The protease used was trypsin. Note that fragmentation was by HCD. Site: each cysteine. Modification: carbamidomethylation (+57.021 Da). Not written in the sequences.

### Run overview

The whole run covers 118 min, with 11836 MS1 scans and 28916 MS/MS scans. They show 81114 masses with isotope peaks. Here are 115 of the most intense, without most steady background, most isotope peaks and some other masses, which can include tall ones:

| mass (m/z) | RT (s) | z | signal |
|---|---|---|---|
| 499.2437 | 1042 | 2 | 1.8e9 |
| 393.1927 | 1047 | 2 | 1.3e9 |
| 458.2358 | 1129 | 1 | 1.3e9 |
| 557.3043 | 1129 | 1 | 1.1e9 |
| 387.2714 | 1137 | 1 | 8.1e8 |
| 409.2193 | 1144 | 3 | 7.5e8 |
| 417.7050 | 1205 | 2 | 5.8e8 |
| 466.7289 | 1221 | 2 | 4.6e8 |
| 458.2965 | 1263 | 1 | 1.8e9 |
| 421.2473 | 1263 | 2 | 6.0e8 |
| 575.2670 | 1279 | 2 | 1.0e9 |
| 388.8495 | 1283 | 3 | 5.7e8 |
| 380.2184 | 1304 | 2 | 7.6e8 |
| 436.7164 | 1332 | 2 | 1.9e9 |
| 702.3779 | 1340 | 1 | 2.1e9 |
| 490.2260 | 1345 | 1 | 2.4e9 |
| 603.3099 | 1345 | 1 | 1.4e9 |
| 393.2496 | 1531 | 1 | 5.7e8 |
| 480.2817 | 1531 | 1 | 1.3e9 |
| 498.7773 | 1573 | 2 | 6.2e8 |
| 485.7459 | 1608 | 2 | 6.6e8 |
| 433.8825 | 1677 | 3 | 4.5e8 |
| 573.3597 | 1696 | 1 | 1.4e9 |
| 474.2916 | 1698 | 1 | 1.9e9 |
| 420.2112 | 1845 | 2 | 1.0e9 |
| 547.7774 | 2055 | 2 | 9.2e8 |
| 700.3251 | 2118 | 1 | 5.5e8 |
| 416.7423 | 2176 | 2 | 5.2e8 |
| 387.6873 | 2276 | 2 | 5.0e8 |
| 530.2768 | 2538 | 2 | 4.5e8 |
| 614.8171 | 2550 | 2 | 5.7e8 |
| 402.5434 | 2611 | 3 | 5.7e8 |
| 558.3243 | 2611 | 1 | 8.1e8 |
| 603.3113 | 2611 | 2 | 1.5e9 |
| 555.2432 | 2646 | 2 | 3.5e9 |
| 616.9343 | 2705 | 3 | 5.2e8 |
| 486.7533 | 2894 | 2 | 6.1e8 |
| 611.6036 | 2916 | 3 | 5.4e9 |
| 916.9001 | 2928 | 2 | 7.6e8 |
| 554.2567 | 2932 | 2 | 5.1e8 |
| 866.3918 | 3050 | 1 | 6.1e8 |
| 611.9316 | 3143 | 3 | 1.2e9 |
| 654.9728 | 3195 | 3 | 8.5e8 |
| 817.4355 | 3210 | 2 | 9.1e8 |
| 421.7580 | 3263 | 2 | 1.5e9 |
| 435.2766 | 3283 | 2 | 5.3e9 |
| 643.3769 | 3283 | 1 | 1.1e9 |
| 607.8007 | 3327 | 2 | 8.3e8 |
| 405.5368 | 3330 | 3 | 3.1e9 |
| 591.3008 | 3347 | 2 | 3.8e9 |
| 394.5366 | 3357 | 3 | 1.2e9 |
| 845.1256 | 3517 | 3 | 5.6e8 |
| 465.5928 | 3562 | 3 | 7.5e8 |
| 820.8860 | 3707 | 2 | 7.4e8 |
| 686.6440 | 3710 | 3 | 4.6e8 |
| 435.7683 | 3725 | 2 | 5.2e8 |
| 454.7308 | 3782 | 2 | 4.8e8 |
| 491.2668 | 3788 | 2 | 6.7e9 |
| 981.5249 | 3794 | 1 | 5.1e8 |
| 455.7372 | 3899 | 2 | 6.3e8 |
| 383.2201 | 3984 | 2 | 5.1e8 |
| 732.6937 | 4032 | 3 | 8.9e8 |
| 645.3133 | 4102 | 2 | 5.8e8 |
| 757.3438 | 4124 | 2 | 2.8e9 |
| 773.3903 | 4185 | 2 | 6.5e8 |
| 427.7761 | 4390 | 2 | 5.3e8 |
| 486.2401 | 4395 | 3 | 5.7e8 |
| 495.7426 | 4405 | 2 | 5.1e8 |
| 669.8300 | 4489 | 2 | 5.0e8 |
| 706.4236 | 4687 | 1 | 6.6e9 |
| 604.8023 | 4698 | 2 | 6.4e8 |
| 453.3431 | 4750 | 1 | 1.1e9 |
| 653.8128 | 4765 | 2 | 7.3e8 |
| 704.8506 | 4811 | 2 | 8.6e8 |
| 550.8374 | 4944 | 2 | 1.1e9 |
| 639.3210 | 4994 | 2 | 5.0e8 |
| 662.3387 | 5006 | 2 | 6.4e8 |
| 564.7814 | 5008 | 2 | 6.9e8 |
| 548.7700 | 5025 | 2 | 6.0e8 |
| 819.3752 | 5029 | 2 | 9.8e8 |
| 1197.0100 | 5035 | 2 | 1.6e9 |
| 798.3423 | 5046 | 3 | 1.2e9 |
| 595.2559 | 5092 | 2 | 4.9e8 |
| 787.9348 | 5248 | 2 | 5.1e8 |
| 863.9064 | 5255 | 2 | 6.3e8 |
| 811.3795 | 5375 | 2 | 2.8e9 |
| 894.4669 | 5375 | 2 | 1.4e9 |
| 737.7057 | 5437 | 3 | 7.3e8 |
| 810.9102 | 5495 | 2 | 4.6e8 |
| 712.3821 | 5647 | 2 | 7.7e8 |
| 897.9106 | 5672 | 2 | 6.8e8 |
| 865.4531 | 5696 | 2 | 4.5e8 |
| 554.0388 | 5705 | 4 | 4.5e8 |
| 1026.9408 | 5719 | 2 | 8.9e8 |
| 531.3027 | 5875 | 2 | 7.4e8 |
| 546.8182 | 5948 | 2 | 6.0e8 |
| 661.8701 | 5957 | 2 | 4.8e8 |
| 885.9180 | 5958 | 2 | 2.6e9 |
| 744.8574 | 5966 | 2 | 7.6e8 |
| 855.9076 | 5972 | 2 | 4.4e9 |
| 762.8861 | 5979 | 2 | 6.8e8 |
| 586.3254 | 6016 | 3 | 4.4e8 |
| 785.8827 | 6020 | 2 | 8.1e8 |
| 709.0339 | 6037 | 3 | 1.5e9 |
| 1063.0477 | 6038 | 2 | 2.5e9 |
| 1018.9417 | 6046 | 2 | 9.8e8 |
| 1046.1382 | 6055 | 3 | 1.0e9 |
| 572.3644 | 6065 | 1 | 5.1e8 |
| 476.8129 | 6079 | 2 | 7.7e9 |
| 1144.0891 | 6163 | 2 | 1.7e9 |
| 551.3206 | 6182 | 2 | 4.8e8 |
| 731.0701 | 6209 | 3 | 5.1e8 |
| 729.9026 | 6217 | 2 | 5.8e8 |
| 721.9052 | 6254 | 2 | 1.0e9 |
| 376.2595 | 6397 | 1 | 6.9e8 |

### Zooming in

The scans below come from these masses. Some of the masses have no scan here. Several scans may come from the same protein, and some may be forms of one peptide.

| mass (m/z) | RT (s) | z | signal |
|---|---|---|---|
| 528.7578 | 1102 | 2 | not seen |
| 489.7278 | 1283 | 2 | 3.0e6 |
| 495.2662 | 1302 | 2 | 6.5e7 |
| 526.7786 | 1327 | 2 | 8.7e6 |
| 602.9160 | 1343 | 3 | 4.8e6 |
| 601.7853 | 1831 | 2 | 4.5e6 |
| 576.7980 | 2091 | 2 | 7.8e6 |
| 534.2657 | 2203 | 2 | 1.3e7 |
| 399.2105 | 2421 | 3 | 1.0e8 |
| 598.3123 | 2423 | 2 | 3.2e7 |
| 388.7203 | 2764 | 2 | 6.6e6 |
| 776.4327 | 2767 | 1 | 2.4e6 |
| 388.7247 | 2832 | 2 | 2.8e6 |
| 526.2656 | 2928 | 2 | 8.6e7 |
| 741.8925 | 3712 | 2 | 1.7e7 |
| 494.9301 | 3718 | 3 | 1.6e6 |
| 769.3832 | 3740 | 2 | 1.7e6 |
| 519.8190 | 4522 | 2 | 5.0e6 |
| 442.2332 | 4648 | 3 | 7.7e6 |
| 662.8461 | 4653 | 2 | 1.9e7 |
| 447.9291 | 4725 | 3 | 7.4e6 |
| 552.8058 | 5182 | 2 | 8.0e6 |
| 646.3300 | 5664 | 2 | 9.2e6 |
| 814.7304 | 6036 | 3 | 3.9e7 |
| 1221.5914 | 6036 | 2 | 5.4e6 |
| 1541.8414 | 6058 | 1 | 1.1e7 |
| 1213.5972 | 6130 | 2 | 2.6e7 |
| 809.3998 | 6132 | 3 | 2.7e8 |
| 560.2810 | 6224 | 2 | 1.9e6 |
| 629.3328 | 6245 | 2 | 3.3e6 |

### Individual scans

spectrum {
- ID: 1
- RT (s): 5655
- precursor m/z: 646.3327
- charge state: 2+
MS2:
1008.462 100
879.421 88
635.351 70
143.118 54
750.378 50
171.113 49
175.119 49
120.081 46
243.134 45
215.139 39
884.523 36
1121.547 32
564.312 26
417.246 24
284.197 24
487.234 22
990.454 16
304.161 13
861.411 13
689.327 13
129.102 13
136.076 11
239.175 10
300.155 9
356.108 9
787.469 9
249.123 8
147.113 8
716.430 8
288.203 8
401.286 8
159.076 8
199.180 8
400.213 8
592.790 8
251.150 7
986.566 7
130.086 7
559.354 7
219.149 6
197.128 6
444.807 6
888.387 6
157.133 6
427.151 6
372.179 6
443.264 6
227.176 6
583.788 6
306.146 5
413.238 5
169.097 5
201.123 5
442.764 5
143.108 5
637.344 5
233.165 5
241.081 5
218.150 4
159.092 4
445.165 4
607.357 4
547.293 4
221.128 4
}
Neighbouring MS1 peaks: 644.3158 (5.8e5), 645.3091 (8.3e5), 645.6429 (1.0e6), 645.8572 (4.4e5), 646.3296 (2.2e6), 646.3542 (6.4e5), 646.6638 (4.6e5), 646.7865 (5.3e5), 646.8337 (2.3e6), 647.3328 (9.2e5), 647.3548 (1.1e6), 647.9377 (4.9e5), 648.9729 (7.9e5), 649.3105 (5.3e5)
Peak labels: none made
Rank 1: unknown

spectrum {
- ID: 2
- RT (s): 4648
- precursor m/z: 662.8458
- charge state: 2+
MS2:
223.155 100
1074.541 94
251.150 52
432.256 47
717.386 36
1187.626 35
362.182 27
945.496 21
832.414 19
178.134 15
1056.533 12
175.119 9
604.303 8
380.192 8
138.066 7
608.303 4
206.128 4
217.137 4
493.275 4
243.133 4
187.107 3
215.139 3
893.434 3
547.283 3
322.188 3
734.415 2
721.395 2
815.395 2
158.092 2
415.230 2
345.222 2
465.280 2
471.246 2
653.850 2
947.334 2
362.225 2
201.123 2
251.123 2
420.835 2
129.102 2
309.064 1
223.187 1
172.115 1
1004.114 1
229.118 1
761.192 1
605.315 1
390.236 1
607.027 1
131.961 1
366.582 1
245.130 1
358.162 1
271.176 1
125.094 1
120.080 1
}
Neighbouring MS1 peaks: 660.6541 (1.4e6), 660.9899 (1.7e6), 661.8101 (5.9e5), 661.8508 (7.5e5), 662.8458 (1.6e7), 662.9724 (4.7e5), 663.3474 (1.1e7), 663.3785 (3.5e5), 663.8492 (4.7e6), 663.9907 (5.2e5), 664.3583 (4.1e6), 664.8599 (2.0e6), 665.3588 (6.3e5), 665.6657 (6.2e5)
Peak labels:
y1: 175.12
y3: 345.22
y4: 432.26
y5: 547.28
y6: 604.30
y7: 717.39
y8: 832.41
y9: 945.50
y10: 1074.54
y11: 1187.63
b2: 251.15
b3: 380.19
b4: 493.28
b5: 608.30
b8: 893.43
y1-NH3: 158.09
y2-NH3: 271.18
y4-NH3: 415.23
y8-NH3: 815.40
y10-H2O: 1056.53
b3-H2O: 362.18
a2: 223.16
a4: 465.28
internal ID-CO: 201.12
internal IE-CO: 215.14
internal ID: 229.12
internal IE: 243.13
internal EID: 358.16
internal IEID: 471.25
Rank 1: HIEIDLGDSGLR
Match probability: 99%

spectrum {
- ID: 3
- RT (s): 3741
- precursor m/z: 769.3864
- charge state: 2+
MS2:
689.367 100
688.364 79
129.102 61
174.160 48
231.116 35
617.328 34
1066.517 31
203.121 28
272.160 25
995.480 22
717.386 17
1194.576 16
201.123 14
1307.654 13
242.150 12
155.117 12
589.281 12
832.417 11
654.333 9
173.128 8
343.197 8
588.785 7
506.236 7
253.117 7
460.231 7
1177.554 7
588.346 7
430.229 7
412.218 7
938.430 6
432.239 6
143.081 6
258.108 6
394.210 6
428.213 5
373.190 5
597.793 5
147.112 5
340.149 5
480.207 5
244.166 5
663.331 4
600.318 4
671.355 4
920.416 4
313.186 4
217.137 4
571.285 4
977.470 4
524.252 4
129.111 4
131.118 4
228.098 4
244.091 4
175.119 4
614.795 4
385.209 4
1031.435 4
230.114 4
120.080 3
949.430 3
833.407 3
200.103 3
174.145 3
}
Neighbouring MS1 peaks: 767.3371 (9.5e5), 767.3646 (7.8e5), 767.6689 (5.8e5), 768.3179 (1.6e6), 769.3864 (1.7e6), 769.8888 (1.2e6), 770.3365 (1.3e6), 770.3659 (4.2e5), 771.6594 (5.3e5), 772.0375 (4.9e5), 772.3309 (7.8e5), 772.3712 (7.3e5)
Peak labels:
y1: 147.11
y5: 588.35
y6: 717.39
y7: 832.42
y8: 995.48
y9: 1066.52
y10: 1194.58
y10++: 597.79
y11: 1307.65
y11++: 654.33
b2: 231.12
y1-H2O: 129.10
y8-H2O: 977.47
y10-NH3: 1177.55
y10-H2O++: 588.79
y10-NH3++: 589.28
a2: 203.12
internal LQA: 313.19
internal MLQ: 373.19
Rank 1: VMLQAYDEGRLDK
Match probability: 99%

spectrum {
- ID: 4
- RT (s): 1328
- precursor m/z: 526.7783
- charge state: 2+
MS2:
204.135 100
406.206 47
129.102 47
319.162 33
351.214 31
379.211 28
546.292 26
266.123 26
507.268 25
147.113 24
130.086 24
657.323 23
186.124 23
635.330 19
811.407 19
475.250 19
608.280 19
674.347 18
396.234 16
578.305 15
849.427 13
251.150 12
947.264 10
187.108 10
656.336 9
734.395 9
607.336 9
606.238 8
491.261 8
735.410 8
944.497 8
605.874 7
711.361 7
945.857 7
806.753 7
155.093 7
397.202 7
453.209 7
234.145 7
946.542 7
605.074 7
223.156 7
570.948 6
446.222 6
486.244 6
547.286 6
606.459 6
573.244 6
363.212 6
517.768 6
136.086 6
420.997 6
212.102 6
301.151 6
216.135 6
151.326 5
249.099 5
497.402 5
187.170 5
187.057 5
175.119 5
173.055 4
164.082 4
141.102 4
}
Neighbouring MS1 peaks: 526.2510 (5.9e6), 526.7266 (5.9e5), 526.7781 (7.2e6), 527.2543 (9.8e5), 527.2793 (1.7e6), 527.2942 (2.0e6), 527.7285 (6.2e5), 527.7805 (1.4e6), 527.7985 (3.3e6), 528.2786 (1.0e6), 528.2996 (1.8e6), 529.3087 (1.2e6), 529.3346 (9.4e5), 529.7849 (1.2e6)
Peak labels:
y1: 147.11
y2: 204.14
y3: 319.16
y5: 475.25
y6: 546.29
y7: 674.35
y8: 811.41
y8++: 406.21
y10++: 491.26
b4: 379.21
b5: 507.27
b6: 578.31
b7: 635.33
b8: 734.40
b9: 849.43
y1-H2O: 129.10
y1-NH3: 130.09
y2-H2O: 186.12
y2-NH3: 187.11
y3-H2O: 301.15
y7-H2O: 656.34
y7-NH3: 657.32
y8-H2O++: 397.20
a4: 351.21
a7: 607.34
parent-H2O++: 517.77
internal DG: 173.06
internal LH-CO: 223.16
internal LH: 251.15
internal HQ: 266.12
Rank 1: AGLHQAGVDGK
Match probability: 99%

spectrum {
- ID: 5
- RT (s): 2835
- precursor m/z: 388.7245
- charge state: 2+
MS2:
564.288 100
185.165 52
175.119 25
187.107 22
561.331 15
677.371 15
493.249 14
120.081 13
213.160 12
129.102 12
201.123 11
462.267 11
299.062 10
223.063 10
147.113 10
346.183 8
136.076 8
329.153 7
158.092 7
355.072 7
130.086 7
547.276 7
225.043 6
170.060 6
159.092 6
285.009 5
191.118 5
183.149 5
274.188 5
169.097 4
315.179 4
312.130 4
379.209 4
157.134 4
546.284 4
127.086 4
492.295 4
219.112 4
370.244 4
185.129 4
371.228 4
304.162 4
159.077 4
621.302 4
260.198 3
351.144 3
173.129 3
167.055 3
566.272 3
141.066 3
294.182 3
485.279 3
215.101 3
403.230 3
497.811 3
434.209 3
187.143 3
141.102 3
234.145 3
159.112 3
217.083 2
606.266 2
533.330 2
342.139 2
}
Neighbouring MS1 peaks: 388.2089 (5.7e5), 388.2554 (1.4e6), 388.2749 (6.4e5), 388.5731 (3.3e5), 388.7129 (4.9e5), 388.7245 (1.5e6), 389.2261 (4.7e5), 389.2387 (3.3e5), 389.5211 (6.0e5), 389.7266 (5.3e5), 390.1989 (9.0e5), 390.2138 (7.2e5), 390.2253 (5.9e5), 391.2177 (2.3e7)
Peak labels:
y1: 175.12
y3: 346.18
y4: 493.25
y5: 564.29
y6: 677.37
b2: 213.16
y1-NH3: 158.09
y3-NH3: 329.15
a2: 185.17
internal IA-CO: 157.13
internal IA: 185.13
internal AF-CO: 191.12
internal AF: 219.11
imm. F: 120.08
Rank 1: VIAFNGR
Match probability: 99%

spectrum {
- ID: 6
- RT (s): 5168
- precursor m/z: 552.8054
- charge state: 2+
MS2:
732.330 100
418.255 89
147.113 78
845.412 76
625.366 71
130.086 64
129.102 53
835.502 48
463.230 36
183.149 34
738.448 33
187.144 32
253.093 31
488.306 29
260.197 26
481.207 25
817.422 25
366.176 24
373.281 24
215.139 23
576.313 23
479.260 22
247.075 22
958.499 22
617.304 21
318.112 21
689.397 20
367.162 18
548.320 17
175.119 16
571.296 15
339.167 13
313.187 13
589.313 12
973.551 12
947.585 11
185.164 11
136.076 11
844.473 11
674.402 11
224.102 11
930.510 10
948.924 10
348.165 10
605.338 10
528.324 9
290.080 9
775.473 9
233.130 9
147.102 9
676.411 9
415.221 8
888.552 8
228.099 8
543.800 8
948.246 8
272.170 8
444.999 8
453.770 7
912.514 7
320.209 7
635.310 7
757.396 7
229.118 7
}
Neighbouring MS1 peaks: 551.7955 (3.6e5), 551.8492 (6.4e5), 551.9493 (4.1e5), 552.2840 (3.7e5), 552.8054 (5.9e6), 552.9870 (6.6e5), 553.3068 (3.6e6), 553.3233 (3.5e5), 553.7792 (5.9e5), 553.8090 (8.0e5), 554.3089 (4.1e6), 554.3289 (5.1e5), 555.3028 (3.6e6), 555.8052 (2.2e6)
Peak labels:
y1: 147.11
y2: 260.20
y3: 373.28
y4: 488.31
y5: 625.37
y5++: 313.19
y6: 738.45
y7: 835.50
y7++: 418.26
y8++: 453.77
b4: 367.16
b6: 617.30
b7: 732.33
b8: 845.41
b9: 958.50
y1-H2O: 129.10
y1-NH3: 130.09
a4: 339.17
a6: 589.31
a8: 817.42
parent-H2O++: 543.80
internal DL: 229.12
internal HD: 253.09
internal LHD: 366.18
internal PLHD: 463.23
internal LHDL: 479.26
internal PLHDL: 576.31
internal PLHDLL: 689.40
Rank 1: [-17.0265]-QSAPLHDLLK
Match probability: 99%

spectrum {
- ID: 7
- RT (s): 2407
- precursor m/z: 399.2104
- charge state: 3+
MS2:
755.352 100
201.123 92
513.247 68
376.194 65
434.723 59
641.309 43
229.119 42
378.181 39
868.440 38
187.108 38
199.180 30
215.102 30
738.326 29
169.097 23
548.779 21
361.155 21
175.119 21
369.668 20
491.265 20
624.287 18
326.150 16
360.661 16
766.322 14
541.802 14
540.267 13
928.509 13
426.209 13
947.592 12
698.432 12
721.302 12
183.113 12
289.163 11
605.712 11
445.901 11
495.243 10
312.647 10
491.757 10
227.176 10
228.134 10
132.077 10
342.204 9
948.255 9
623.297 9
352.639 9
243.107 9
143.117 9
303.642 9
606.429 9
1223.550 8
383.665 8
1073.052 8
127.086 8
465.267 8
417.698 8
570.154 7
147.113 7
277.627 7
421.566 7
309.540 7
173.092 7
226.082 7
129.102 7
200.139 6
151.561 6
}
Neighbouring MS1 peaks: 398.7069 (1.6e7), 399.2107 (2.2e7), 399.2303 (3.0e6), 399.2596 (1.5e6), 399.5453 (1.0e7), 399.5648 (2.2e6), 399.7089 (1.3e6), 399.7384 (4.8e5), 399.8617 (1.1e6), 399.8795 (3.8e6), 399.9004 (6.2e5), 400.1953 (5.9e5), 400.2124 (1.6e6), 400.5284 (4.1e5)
Peak labels:
y1: 175.12
y2: 289.16
y3: 376.19
y4: 513.25
y5: 641.31
y6: 755.35
y6++: 378.18
y7: 868.44
y7++: 434.72
y8++: 491.27
y9++: 548.78
b2: 215.10
y4-H2O: 495.24
y5-H2O: 623.30
y5-NH3: 624.29
y5-NH3++: 312.65
y6-NH3: 738.33
y6-NH3++: 369.67
y7-NH3++: 426.21
y9-NH3++: 540.27
a2: 187.11
internal LL-CO: 199.18
internal LN-CO: 200.14
internal DL-CO: 201.12
internal LL: 227.18
internal LN: 228.13
internal DL: 229.12
internal NQ: 243.11
internal DLL: 342.20
Rank 1: VDLLNQHSNR
Match probability: 99%

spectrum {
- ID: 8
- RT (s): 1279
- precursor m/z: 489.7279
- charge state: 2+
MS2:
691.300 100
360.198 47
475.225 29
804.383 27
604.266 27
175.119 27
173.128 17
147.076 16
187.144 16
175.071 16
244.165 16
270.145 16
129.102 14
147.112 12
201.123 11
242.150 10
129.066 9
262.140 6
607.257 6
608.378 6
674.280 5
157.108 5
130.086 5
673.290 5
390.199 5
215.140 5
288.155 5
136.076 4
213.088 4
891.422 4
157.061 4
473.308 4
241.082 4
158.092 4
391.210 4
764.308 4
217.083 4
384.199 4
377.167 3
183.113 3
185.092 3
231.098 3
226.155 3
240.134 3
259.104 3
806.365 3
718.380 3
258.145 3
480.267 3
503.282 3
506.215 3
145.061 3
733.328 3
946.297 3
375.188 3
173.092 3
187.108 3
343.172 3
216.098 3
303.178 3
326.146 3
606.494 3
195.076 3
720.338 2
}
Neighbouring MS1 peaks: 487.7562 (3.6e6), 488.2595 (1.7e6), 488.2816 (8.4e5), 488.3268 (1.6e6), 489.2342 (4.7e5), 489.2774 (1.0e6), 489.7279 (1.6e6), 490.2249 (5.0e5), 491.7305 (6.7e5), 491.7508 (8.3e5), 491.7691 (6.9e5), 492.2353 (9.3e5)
Peak labels:
y1: 175.12
y2: 303.18
y3: 360.20
y4: 475.23
y5: 604.27
y6: 691.30
y7: 804.38
y8: 891.42
b2: 175.07
b3: 288.16
b4: 375.19
y1-H2O: 157.11
y1-NH3: 158.09
y3-NH3: 343.17
y6-H2O: 673.29
y6-NH3: 674.28
b2-H2O: 157.06
b3-H2O: 270.15
a2: 147.08
internal SL-CO: 173.13
internal SL-H2O: 183.11
internal SL: 201.12
internal SE: 217.08
Rank 1: SSLSEDGQR
Match probability: 99%

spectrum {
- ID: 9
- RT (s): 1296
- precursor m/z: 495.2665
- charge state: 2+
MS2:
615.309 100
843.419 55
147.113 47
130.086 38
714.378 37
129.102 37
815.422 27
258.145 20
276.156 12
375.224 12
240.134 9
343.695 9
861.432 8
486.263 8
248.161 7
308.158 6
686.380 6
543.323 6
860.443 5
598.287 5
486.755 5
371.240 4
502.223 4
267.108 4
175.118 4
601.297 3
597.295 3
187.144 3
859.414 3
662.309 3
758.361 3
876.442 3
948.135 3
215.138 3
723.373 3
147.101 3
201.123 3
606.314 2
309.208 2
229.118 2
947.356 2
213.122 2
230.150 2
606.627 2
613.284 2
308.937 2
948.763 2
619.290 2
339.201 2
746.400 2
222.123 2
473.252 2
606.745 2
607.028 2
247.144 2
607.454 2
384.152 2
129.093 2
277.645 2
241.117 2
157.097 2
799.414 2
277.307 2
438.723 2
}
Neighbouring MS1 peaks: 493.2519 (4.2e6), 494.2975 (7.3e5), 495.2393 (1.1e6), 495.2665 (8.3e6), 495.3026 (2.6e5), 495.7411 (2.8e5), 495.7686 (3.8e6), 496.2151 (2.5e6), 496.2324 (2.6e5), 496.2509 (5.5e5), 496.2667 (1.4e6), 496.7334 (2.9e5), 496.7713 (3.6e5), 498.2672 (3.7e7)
Peak labels:
y1: 147.11
y2: 276.16
y3: 375.22
y5: 619.29
y7: 876.44
y7++: 438.72
b2: 215.14
b3: 371.24
b5: 615.31
b5++: 308.16
b6: 714.38
b7: 843.42
y1-H2O: 129.10
y1-NH3: 130.09
y2-H2O: 258.15
y6-NH3: 758.36
y7-NH3: 859.41
b5-H2O: 597.30
b5-NH3: 598.29
a2: 187.14
a6: 686.38
a7: 815.42
parent-H2O++: 486.26
parent-NH3++: 486.76
internal VE-CO: 201.12
internal VE: 229.12
internal TRED: 502.22
Rank 1: ITREDVEK
Match probability: 99%

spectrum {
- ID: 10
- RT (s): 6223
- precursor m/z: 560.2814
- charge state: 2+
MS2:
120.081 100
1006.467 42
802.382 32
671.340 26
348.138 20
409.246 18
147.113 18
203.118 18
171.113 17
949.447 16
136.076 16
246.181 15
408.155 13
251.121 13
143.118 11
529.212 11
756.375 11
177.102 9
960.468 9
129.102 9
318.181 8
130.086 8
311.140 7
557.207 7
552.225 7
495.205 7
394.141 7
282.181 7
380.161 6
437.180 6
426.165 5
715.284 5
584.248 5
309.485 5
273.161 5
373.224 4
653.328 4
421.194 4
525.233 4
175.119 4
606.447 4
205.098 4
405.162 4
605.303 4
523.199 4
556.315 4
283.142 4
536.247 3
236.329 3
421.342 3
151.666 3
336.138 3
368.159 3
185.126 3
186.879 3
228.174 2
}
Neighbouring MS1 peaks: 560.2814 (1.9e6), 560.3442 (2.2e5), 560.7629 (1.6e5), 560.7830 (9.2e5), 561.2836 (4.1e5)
Peak labels:
y1: 147.11
y2: 246.18
y3: 409.25
y4: 556.32
y5: 671.34
y6: 802.38
y7: 949.45
y8: 1006.47
b2: 171.11
b3: 318.18
y1-H2O: 129.10
y1-NH3: 130.09
y5-H2O: 653.33
a2: 143.12
internal GF-CO: 177.10
internal GF: 205.10
internal FY-CO: 283.14
internal FY: 311.14
internal GFM: 336.14
internal FMS[+27.9949]: 394.14
internal S[+27.9949]FY-H2O: 408.16
internal S[+27.9949]FY: 426.17
internal S[+27.9949]FYV: 525.23
internal MS[+27.9949]FY: 557.21
imm. F: 120.08
imm. Y: 136.08
Rank 1: LGFMS[+27.9949]FYVK
Match probability: 90%

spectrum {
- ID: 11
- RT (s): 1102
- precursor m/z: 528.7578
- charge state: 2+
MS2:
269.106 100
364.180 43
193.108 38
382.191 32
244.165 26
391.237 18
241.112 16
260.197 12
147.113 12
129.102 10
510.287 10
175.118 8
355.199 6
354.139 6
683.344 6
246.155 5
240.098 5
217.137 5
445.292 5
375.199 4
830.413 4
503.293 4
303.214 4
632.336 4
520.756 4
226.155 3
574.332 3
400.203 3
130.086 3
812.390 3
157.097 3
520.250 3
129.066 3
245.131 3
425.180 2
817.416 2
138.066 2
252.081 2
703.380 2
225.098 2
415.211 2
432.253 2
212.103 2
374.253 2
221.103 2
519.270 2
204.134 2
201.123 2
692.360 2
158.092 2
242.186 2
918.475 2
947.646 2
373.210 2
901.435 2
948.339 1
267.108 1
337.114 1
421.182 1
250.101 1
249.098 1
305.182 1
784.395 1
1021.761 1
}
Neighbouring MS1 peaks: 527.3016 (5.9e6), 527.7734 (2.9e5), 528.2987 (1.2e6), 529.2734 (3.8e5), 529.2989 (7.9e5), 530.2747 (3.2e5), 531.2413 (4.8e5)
Peak labels:
y1: 175.12
y2: 303.21
y3: 432.25
y4: 503.29
y5: 632.34
y6: 703.38
y7: 817.42
b2: 240.10
b3: 354.14
b4: 425.18
y1-NH3: 158.09
y7-H2O++: 400.20
b3-NH3: 337.11
a2: 212.10
parent-NH3++: 520.25
Rank 1: [-17.0265]-QQNAEAEKR
Match probability: 90%

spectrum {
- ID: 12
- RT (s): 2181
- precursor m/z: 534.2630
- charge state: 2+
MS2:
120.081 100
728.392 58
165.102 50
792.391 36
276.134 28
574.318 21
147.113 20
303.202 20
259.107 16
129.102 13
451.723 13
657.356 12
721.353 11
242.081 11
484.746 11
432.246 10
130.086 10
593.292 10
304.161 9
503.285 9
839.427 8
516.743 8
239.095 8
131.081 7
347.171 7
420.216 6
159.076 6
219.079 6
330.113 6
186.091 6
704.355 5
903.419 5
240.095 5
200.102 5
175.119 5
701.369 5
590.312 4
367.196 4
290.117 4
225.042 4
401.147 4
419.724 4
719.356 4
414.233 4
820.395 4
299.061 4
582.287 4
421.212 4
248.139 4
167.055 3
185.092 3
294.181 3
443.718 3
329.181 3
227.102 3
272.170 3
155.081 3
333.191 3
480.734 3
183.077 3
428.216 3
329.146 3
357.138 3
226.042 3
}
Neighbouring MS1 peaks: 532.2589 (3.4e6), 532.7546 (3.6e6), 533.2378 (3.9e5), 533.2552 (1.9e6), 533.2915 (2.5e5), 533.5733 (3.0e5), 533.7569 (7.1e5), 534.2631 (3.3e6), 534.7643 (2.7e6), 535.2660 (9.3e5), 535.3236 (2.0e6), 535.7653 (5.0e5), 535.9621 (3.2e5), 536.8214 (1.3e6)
Peak labels: none made
Rank 1: no peptide assigned

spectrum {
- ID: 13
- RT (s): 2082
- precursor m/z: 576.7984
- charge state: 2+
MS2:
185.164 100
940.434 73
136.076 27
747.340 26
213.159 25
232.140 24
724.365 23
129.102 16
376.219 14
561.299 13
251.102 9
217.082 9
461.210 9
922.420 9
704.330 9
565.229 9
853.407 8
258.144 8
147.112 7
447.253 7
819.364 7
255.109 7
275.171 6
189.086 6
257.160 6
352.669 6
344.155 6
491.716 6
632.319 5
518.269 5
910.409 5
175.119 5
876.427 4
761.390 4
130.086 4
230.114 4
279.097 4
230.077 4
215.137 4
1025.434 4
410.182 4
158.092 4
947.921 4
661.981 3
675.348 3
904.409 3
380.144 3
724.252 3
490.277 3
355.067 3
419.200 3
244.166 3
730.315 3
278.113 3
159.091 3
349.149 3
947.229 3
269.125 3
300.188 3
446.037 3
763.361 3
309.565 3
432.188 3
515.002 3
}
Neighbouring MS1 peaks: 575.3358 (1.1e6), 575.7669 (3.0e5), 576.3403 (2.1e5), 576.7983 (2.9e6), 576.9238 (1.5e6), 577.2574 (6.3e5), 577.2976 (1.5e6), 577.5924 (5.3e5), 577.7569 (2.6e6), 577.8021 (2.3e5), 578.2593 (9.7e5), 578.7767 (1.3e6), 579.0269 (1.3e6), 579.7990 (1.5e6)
Peak labels: none made
Rank 1: unidentified

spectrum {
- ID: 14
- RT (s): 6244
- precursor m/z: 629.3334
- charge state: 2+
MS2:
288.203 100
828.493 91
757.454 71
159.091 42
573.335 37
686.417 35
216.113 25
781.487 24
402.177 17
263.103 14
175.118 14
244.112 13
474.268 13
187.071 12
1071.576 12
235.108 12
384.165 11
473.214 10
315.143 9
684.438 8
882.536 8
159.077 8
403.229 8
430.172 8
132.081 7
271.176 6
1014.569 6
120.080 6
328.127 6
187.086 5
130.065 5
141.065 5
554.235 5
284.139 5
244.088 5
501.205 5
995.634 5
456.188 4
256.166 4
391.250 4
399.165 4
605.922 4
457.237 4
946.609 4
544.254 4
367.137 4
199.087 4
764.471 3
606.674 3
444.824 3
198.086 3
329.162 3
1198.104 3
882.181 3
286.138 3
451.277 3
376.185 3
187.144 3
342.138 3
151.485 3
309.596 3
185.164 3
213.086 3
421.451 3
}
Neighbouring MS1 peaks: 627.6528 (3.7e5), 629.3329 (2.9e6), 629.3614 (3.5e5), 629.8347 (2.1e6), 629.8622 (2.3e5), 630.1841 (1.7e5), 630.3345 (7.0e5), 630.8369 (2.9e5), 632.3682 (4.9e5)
Peak labels:
y1: 175.12
y2: 288.20
y3: 403.23
y4: 474.27
y5: 573.34
y6: 686.42
y7: 757.45
y8: 828.49
y9: 1014.57
b2: 187.07
b4: 430.17
b5: 501.21
y2-NH3: 271.18
y4-NH3: 457.24
b6-H2O: 554.24
a2: 159.08
a4: 402.18
a5: 473.21
internal AAI: 256.17
internal VAD: 286.14
internal GWA: 315.14
internal WAA: 329.16
imm. W: 159.09
Rank 1: GEGWAAIVADLR
Match probability: 99%

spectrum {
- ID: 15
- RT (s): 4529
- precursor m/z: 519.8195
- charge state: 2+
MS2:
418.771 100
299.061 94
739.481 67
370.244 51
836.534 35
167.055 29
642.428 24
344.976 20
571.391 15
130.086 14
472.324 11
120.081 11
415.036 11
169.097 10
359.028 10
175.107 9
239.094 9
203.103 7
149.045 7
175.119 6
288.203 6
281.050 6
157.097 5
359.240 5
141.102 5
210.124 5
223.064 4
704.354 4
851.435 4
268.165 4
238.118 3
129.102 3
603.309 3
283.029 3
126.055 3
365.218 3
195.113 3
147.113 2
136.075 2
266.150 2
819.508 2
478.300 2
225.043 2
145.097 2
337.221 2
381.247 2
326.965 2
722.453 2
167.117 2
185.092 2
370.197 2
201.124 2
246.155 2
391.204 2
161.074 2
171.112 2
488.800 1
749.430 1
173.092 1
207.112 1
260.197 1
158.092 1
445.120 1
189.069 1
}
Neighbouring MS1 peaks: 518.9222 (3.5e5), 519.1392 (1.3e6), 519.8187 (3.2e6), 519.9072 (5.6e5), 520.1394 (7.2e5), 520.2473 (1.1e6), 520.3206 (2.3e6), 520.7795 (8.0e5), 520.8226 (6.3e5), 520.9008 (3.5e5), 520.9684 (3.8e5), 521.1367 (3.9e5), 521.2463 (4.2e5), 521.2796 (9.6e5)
Peak labels:
y1: 175.12
y2: 246.16
y3: 359.24
y4: 472.32
y5: 571.39
y6: 642.43
y7: 739.48
y7++: 370.24
y8: 836.53
y8++: 418.77
b2: 203.10
y1-NH3: 158.09
y7-NH3: 722.45
y8-NH3: 819.51
b2-H2O: 185.09
a2: 175.11
internal PA-CO: 141.10
internal PP-CO: 167.12
internal PA: 169.10
internal AV: 171.11
internal PP: 195.11
internal PPA: 266.15
internal PAV: 268.17
internal PPAV: 365.22
internal PAVL: 381.25
internal PPAVL: 478.30
Rank 1: TTPPAVLLAR
Match probability: 99%

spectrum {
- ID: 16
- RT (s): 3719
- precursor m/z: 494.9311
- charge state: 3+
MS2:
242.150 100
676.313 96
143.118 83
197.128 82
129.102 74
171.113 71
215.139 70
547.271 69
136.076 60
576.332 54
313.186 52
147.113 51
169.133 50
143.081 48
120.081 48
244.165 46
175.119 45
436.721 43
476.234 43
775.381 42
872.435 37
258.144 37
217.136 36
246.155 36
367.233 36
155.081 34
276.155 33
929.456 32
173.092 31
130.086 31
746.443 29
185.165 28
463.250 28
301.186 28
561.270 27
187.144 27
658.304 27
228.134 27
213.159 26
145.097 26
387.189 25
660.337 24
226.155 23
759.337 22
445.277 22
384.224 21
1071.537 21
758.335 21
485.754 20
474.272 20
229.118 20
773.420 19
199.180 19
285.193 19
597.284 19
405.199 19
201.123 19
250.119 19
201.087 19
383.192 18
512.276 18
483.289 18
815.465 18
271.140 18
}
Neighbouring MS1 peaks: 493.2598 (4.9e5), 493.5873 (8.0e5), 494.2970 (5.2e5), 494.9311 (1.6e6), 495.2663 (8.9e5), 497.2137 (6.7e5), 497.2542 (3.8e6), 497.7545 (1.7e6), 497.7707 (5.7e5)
Peak labels:
y1: 147.11
y2: 276.16
y3: 405.20
y4: 476.23
y5: 547.27
y6: 676.31
y7: 775.38
y8: 872.44
y8++: 436.72
y9: 929.46
y11: 1071.54
b2: 143.08
b3: 242.15
b4: 313.19
b6: 483.29
y1-H2O: 129.10
y1-NH3: 130.09
y2-H2O: 258.14
y3-H2O: 387.19
y6-H2O: 658.30
a4: 285.19
internal GPVE: 383.19
internal PVEAAE: 597.28
Rank 1: AAVAVAAGPVEAAEEK
Match probability: 99%

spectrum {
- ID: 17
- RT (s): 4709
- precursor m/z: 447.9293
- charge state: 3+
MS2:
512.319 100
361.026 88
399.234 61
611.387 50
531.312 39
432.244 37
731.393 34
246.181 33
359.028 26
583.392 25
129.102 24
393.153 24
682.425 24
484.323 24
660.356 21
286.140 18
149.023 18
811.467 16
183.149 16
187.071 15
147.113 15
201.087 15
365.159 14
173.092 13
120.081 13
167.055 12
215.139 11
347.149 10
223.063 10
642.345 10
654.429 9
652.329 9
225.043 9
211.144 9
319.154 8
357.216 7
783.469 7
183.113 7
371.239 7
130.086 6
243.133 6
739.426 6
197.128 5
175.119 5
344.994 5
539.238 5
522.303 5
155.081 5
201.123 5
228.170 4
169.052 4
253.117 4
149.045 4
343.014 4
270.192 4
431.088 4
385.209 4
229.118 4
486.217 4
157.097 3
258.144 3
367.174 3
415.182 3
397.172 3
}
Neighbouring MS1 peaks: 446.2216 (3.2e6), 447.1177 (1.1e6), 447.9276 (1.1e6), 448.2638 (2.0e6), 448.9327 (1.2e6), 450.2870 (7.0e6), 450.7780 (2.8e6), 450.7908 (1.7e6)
Peak labels:
y1: 147.11
y2: 246.18
y4: 432.24
y5: 531.31
y6: 660.36
y7: 731.39
b2: 270.19
b3: 399.23
b4: 512.32
b5: 611.39
b6: 682.43
b7: 811.47
y1-H2O: 129.10
y1-NH3: 130.09
y2-H2O: 228.17
y3-H2O: 357.22
y6-H2O: 642.35
a3: 371.24
a4: 484.32
a5: 583.39
a6: 654.43
a7: 783.47
internal VG: 157.10
internal AE-CO: 173.09
internal GE: 187.07
internal AE: 201.09
internal EV-CO: 201.12
internal LE-CO: 215.14
internal EV: 229.12
internal LE: 243.13
internal EVG: 286.14
internal VGEV: 385.21
internal EVGE: 415.18
Rank 1: RLELVAEVGEVK
Match probability: 99%

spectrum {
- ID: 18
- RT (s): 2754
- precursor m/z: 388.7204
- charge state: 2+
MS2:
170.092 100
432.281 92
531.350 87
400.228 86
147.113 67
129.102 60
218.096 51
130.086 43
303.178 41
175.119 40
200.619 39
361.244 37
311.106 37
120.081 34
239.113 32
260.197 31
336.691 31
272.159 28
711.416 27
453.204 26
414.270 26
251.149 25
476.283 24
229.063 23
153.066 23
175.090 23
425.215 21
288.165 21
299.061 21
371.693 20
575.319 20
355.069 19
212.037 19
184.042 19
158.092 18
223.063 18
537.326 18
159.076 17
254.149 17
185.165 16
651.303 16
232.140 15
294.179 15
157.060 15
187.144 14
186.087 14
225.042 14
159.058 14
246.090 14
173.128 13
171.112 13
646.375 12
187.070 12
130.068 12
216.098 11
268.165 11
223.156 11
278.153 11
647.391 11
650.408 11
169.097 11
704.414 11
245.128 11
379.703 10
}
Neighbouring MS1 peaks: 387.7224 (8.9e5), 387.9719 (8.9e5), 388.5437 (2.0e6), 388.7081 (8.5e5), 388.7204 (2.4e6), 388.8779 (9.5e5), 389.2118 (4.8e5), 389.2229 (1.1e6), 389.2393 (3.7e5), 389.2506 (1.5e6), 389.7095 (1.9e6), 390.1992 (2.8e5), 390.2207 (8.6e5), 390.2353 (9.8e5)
Peak labels:
y1: 147.11
y2: 260.20
y3: 361.24
y4: 432.28
y5: 531.35
b2: 246.09
y1-H2O: 129.10
y1-NH3: 130.09
y4-H2O: 414.27
b2-NH3: 229.06
a2: 218.10
internal VAT-H2O: 254.15
internal VAT: 272.16
Rank 1: NMVATLK
Match probability: 99%

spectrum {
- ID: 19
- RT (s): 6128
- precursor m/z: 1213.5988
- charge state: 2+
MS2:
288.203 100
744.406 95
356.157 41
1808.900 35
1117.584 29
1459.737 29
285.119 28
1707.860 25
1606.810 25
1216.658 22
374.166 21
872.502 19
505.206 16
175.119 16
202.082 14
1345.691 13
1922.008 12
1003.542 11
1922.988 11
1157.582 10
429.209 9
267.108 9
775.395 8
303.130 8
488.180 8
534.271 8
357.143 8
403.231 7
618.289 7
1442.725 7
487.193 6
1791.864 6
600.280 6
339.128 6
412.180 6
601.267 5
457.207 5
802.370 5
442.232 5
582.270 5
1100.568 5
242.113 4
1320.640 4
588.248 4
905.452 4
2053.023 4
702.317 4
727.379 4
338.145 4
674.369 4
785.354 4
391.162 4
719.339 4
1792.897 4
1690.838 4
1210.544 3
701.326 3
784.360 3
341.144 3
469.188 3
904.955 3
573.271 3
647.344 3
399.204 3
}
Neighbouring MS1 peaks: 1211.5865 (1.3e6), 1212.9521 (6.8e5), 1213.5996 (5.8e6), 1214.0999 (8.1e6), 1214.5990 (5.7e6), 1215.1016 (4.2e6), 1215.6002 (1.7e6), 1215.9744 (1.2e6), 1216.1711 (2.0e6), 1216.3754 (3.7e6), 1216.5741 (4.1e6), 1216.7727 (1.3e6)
Peak labels:
y1: 175.12
y2: 288.20
y3: 403.23
y4: 534.27
y6: 744.41
y7: 872.50
y8: 1003.54
y9: 1117.58
y10: 1216.66
y11: 1345.69
y12: 1459.74
y13: 1606.81
y14: 1707.86
y15: 1808.90
y15++: 904.96
y17: 2053.02
b2: 202.08
b3: 303.13
b4: 374.17
b5: 505.21
b6: 618.29
b7: 719.34
b11: 1210.54
y6-NH3: 727.38
y9-NH3: 1100.57
y14-NH3: 1690.84
y15-NH3: 1791.86
b3-H2O: 285.12
b4-H2O: 356.16
b4-NH3: 357.14
b5-H2O: 487.19
b5-NH3: 488.18
b6-H2O: 600.28
b6-NH3: 601.27
b7-H2O: 701.33
b7-NH3: 702.32
b8-H2O: 802.37
internal FNE: 391.16
internal NEVN: 457.21
y15++ M+1: 905.45
Rank 1: NSTAMLTTFNEVNMKPIMDLR
Match probability: 99%

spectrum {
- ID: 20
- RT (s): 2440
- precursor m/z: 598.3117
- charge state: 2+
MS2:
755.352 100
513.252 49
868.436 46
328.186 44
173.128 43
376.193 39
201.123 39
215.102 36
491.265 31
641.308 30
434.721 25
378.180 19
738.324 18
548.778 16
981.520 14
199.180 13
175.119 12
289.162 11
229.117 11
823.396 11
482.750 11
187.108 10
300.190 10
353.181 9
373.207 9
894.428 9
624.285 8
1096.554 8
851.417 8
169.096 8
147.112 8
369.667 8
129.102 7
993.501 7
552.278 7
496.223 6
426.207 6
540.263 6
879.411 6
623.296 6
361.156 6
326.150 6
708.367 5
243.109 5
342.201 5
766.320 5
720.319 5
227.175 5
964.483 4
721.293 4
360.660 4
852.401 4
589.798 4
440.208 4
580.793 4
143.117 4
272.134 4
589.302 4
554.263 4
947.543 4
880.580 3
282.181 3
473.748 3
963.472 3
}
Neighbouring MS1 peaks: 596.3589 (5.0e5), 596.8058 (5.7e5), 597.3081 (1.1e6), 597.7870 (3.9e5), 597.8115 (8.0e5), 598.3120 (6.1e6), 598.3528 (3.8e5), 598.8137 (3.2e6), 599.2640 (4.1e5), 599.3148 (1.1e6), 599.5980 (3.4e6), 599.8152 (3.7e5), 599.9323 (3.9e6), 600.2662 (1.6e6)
Same neutral mass as scan 7, in a different charge state. The peaks in common include that scan's y4, y5, y6, y6++, y7, y7++, y8++ and y9++.
Peak labels:
y1: 175.12
y2: 289.16
y3: 376.19
y4: 513.25
y5: 641.31
y6: 755.35
y6++: 378.18
y7: 868.44
y7++: 434.72
y8: 981.52
y8++: 491.27
y9: 1096.55
y9++: 548.78
b2: 215.10
b3: 328.19
y2-NH3: 272.13
y4-NH3: 496.22
y5-H2O: 623.30
y5-NH3: 624.29
y6-NH3: 738.32
y6-NH3++: 369.67
y7-NH3: 851.42
y7-NH3++: 426.21
y8-NH3++: 482.75
y9-NH3++: 540.26
a2: 187.11
a3: 300.19
parent-H2O++: 589.30
parent-NH3++: 589.80
internal LL-CO: 199.18
internal DL-CO: 201.12
internal LL: 227.18
internal DL: 229.12
internal NQ: 243.11
internal DLL: 342.20
Rank 1: VDLLNQHSNR
Match probability: 99%

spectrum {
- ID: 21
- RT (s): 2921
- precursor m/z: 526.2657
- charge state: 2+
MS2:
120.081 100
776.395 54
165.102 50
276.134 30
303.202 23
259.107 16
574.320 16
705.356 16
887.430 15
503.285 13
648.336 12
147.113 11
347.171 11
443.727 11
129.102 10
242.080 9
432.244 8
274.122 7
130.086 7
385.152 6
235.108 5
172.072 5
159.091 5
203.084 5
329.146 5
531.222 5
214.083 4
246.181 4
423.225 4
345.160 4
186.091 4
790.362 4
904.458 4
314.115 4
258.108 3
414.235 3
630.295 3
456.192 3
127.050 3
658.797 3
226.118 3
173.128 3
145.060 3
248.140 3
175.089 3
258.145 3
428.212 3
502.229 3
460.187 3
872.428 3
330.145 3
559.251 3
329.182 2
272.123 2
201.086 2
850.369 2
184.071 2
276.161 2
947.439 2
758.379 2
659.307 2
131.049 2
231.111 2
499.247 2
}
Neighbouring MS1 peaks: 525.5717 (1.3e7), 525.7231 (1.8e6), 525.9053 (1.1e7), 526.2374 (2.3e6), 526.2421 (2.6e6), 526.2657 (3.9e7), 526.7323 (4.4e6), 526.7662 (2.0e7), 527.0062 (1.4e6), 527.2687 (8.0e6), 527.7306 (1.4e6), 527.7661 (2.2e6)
Peak labels: none made
Rank 1: no peptide assigned

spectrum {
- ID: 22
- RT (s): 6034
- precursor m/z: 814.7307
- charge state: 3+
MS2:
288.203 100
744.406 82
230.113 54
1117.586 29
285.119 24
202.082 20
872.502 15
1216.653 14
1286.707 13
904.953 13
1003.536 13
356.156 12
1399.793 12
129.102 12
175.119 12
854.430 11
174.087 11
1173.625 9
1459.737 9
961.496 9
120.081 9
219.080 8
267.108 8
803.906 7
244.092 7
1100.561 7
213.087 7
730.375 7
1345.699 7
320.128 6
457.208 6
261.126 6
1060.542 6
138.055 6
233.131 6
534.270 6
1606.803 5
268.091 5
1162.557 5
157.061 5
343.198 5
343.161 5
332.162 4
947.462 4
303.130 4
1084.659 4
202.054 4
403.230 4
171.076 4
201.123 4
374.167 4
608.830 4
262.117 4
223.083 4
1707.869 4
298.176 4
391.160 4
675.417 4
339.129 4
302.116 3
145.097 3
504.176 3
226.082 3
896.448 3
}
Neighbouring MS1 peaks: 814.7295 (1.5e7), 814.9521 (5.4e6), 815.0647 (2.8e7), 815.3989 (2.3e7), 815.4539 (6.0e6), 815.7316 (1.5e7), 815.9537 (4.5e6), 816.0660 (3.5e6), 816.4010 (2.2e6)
Relative to scan 19, the neutral mass is about 15.99 Da heavier. The peaks in common include scan 19's y8, y9, y10, y11, y12, y13, y14 and y15++.
Peak labels:
y1: 175.12
y2: 288.20
y3: 403.23
y4: 534.27
y6: 744.41
y7: 872.50
y8: 1003.54
y9: 1117.59
y10: 1216.65
y10++: 608.83
y11: 1345.70
y12: 1459.74
y12++: 730.38
y13: 1606.80
y13++: 803.91
y14: 1707.87
y14++: 854.43
y15++: 904.95
y16++: 961.50
b2: 202.08
b3: 303.13
b4: 374.17
y9-NH3: 1100.56
y15-NH3++: 896.45
b3-H2O: 285.12
b4-H2O: 356.16
b5-NH3: 504.18
a2: 174.09
internal AM[+15.9949]: 219.08
internal NE-H2O: 226.08
internal M[+15.9949]L-CO: 233.13
internal NE: 244.09
internal M[+15.9949]L: 261.13
internal FN: 262.12
internal TAM[+15.9949]-H2O: 302.12
internal TAM[+15.9949]: 320.13
internal AM[+15.9949]L: 332.16
internal NEV: 343.16
internal FNE: 391.16
internal PIMD: 457.21
imm. F: 120.08
Rank 1: NSTAM[+15.9949]LTTFNEVNMKPIMDLR
Match probability: 99%

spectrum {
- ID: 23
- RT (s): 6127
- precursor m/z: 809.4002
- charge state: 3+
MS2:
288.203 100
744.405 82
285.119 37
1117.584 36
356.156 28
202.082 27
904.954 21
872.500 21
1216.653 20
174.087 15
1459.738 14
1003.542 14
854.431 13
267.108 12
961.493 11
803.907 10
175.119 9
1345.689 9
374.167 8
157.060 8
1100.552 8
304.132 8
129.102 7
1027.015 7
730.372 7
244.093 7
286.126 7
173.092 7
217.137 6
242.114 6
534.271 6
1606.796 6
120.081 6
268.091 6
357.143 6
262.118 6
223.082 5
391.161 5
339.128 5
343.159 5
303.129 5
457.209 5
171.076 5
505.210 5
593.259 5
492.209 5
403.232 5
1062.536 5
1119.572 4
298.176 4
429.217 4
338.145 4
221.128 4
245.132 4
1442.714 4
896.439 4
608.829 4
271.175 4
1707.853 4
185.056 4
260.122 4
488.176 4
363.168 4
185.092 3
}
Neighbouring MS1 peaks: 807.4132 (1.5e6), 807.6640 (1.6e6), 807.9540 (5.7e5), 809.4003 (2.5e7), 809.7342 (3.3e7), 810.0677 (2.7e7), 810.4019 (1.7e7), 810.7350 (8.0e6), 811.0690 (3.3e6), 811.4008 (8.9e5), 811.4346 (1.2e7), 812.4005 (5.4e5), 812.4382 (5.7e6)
Same neutral mass as scan 19, in a different charge state and at about the same time. The peaks in common include that scan's y8, y9, y10, y11, y12, y13, y14 and y15++.
Peak labels:
y1: 175.12
y2: 288.20
y3: 403.23
y4: 534.27
y6: 744.41
y7: 872.50
y8: 1003.54
y9: 1117.58
y10: 1216.65
y10++: 608.83
y11: 1345.69
y12: 1459.74
y12++: 730.37
y13: 1606.80
y13++: 803.91
y14: 1707.85
y14++: 854.43
y15++: 904.95
y16++: 961.49
y17++: 1027.02
y18++: 1062.54
b2: 202.08
b3: 303.13
b4: 374.17
b5: 505.21
y2-NH3: 271.18
y9-NH3: 1100.55
y12-NH3: 1442.71
y15-NH3++: 896.44
b2-NH3: 185.06
b3-H2O: 285.12
b4-H2O: 356.16
b4-NH3: 357.14
b5-NH3: 488.18
a2: 174.09
internal TA: 173.09
internal ML-CO: 217.14
internal STA-H2O: 242.11
internal NE: 244.09
internal ML: 245.13
internal STA: 260.12
internal FN: 262.12
internal TAM: 304.13
internal NEV: 343.16
internal TFN: 363.17
internal FNE: 391.16
internal PIMD: 457.21
internal TFNE: 492.21
imm. F: 120.08
Rank 1: NSTAMLTTFNEVNMKPIMDLR
Match probability: 99%

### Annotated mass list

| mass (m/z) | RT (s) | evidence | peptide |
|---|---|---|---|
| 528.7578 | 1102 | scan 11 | [-17.0265]-QQNAEAEKR |
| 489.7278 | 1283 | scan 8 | SSLSEDGQR |
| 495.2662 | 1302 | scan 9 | ITREDVEK |
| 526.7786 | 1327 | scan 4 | AGLHQAGVDGK |
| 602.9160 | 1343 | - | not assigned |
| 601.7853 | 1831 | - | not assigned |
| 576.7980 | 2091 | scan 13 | not assigned |
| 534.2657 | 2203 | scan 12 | not assigned |
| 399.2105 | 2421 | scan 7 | VDLLNQHSNR |
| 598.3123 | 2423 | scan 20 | VDLLNQHSNR |
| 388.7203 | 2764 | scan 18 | NMVATLK |
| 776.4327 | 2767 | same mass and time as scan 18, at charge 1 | NMVATLK |
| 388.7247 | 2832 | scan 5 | VIAFNGR |
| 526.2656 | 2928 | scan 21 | not assigned |
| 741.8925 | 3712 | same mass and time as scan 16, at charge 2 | AAVAVAAGPVEAAEEK |
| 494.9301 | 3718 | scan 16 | AAVAVAAGPVEAAEEK |
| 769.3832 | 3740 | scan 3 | VMLQAYDEGRLDK |
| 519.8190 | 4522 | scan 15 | TTPPAVLLAR |
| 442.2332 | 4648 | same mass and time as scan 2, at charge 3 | HIEIDLGDSGLR |
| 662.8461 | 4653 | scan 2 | HIEIDLGDSGLR |
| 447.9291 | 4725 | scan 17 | RLELVAEVGEVK |
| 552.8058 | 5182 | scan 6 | [-17.0265]-QSAPLHDLLK |
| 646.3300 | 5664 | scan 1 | not assigned |
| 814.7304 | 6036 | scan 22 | NSTAM[+15.9949]LTTFNEVNMKPIMDLR |
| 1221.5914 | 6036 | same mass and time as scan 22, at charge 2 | NSTAM[+15.9949]LTTFNEVNMKPIMDLR |
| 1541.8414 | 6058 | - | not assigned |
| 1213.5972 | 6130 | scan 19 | NSTAMLTTFNEVNMKPIMDLR |
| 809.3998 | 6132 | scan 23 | NSTAMLTTFNEVNMKPIMDLR |
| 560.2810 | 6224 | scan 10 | LGFMS[+27.9949]FYVK |
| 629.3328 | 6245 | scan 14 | GEGWAAIVADLR |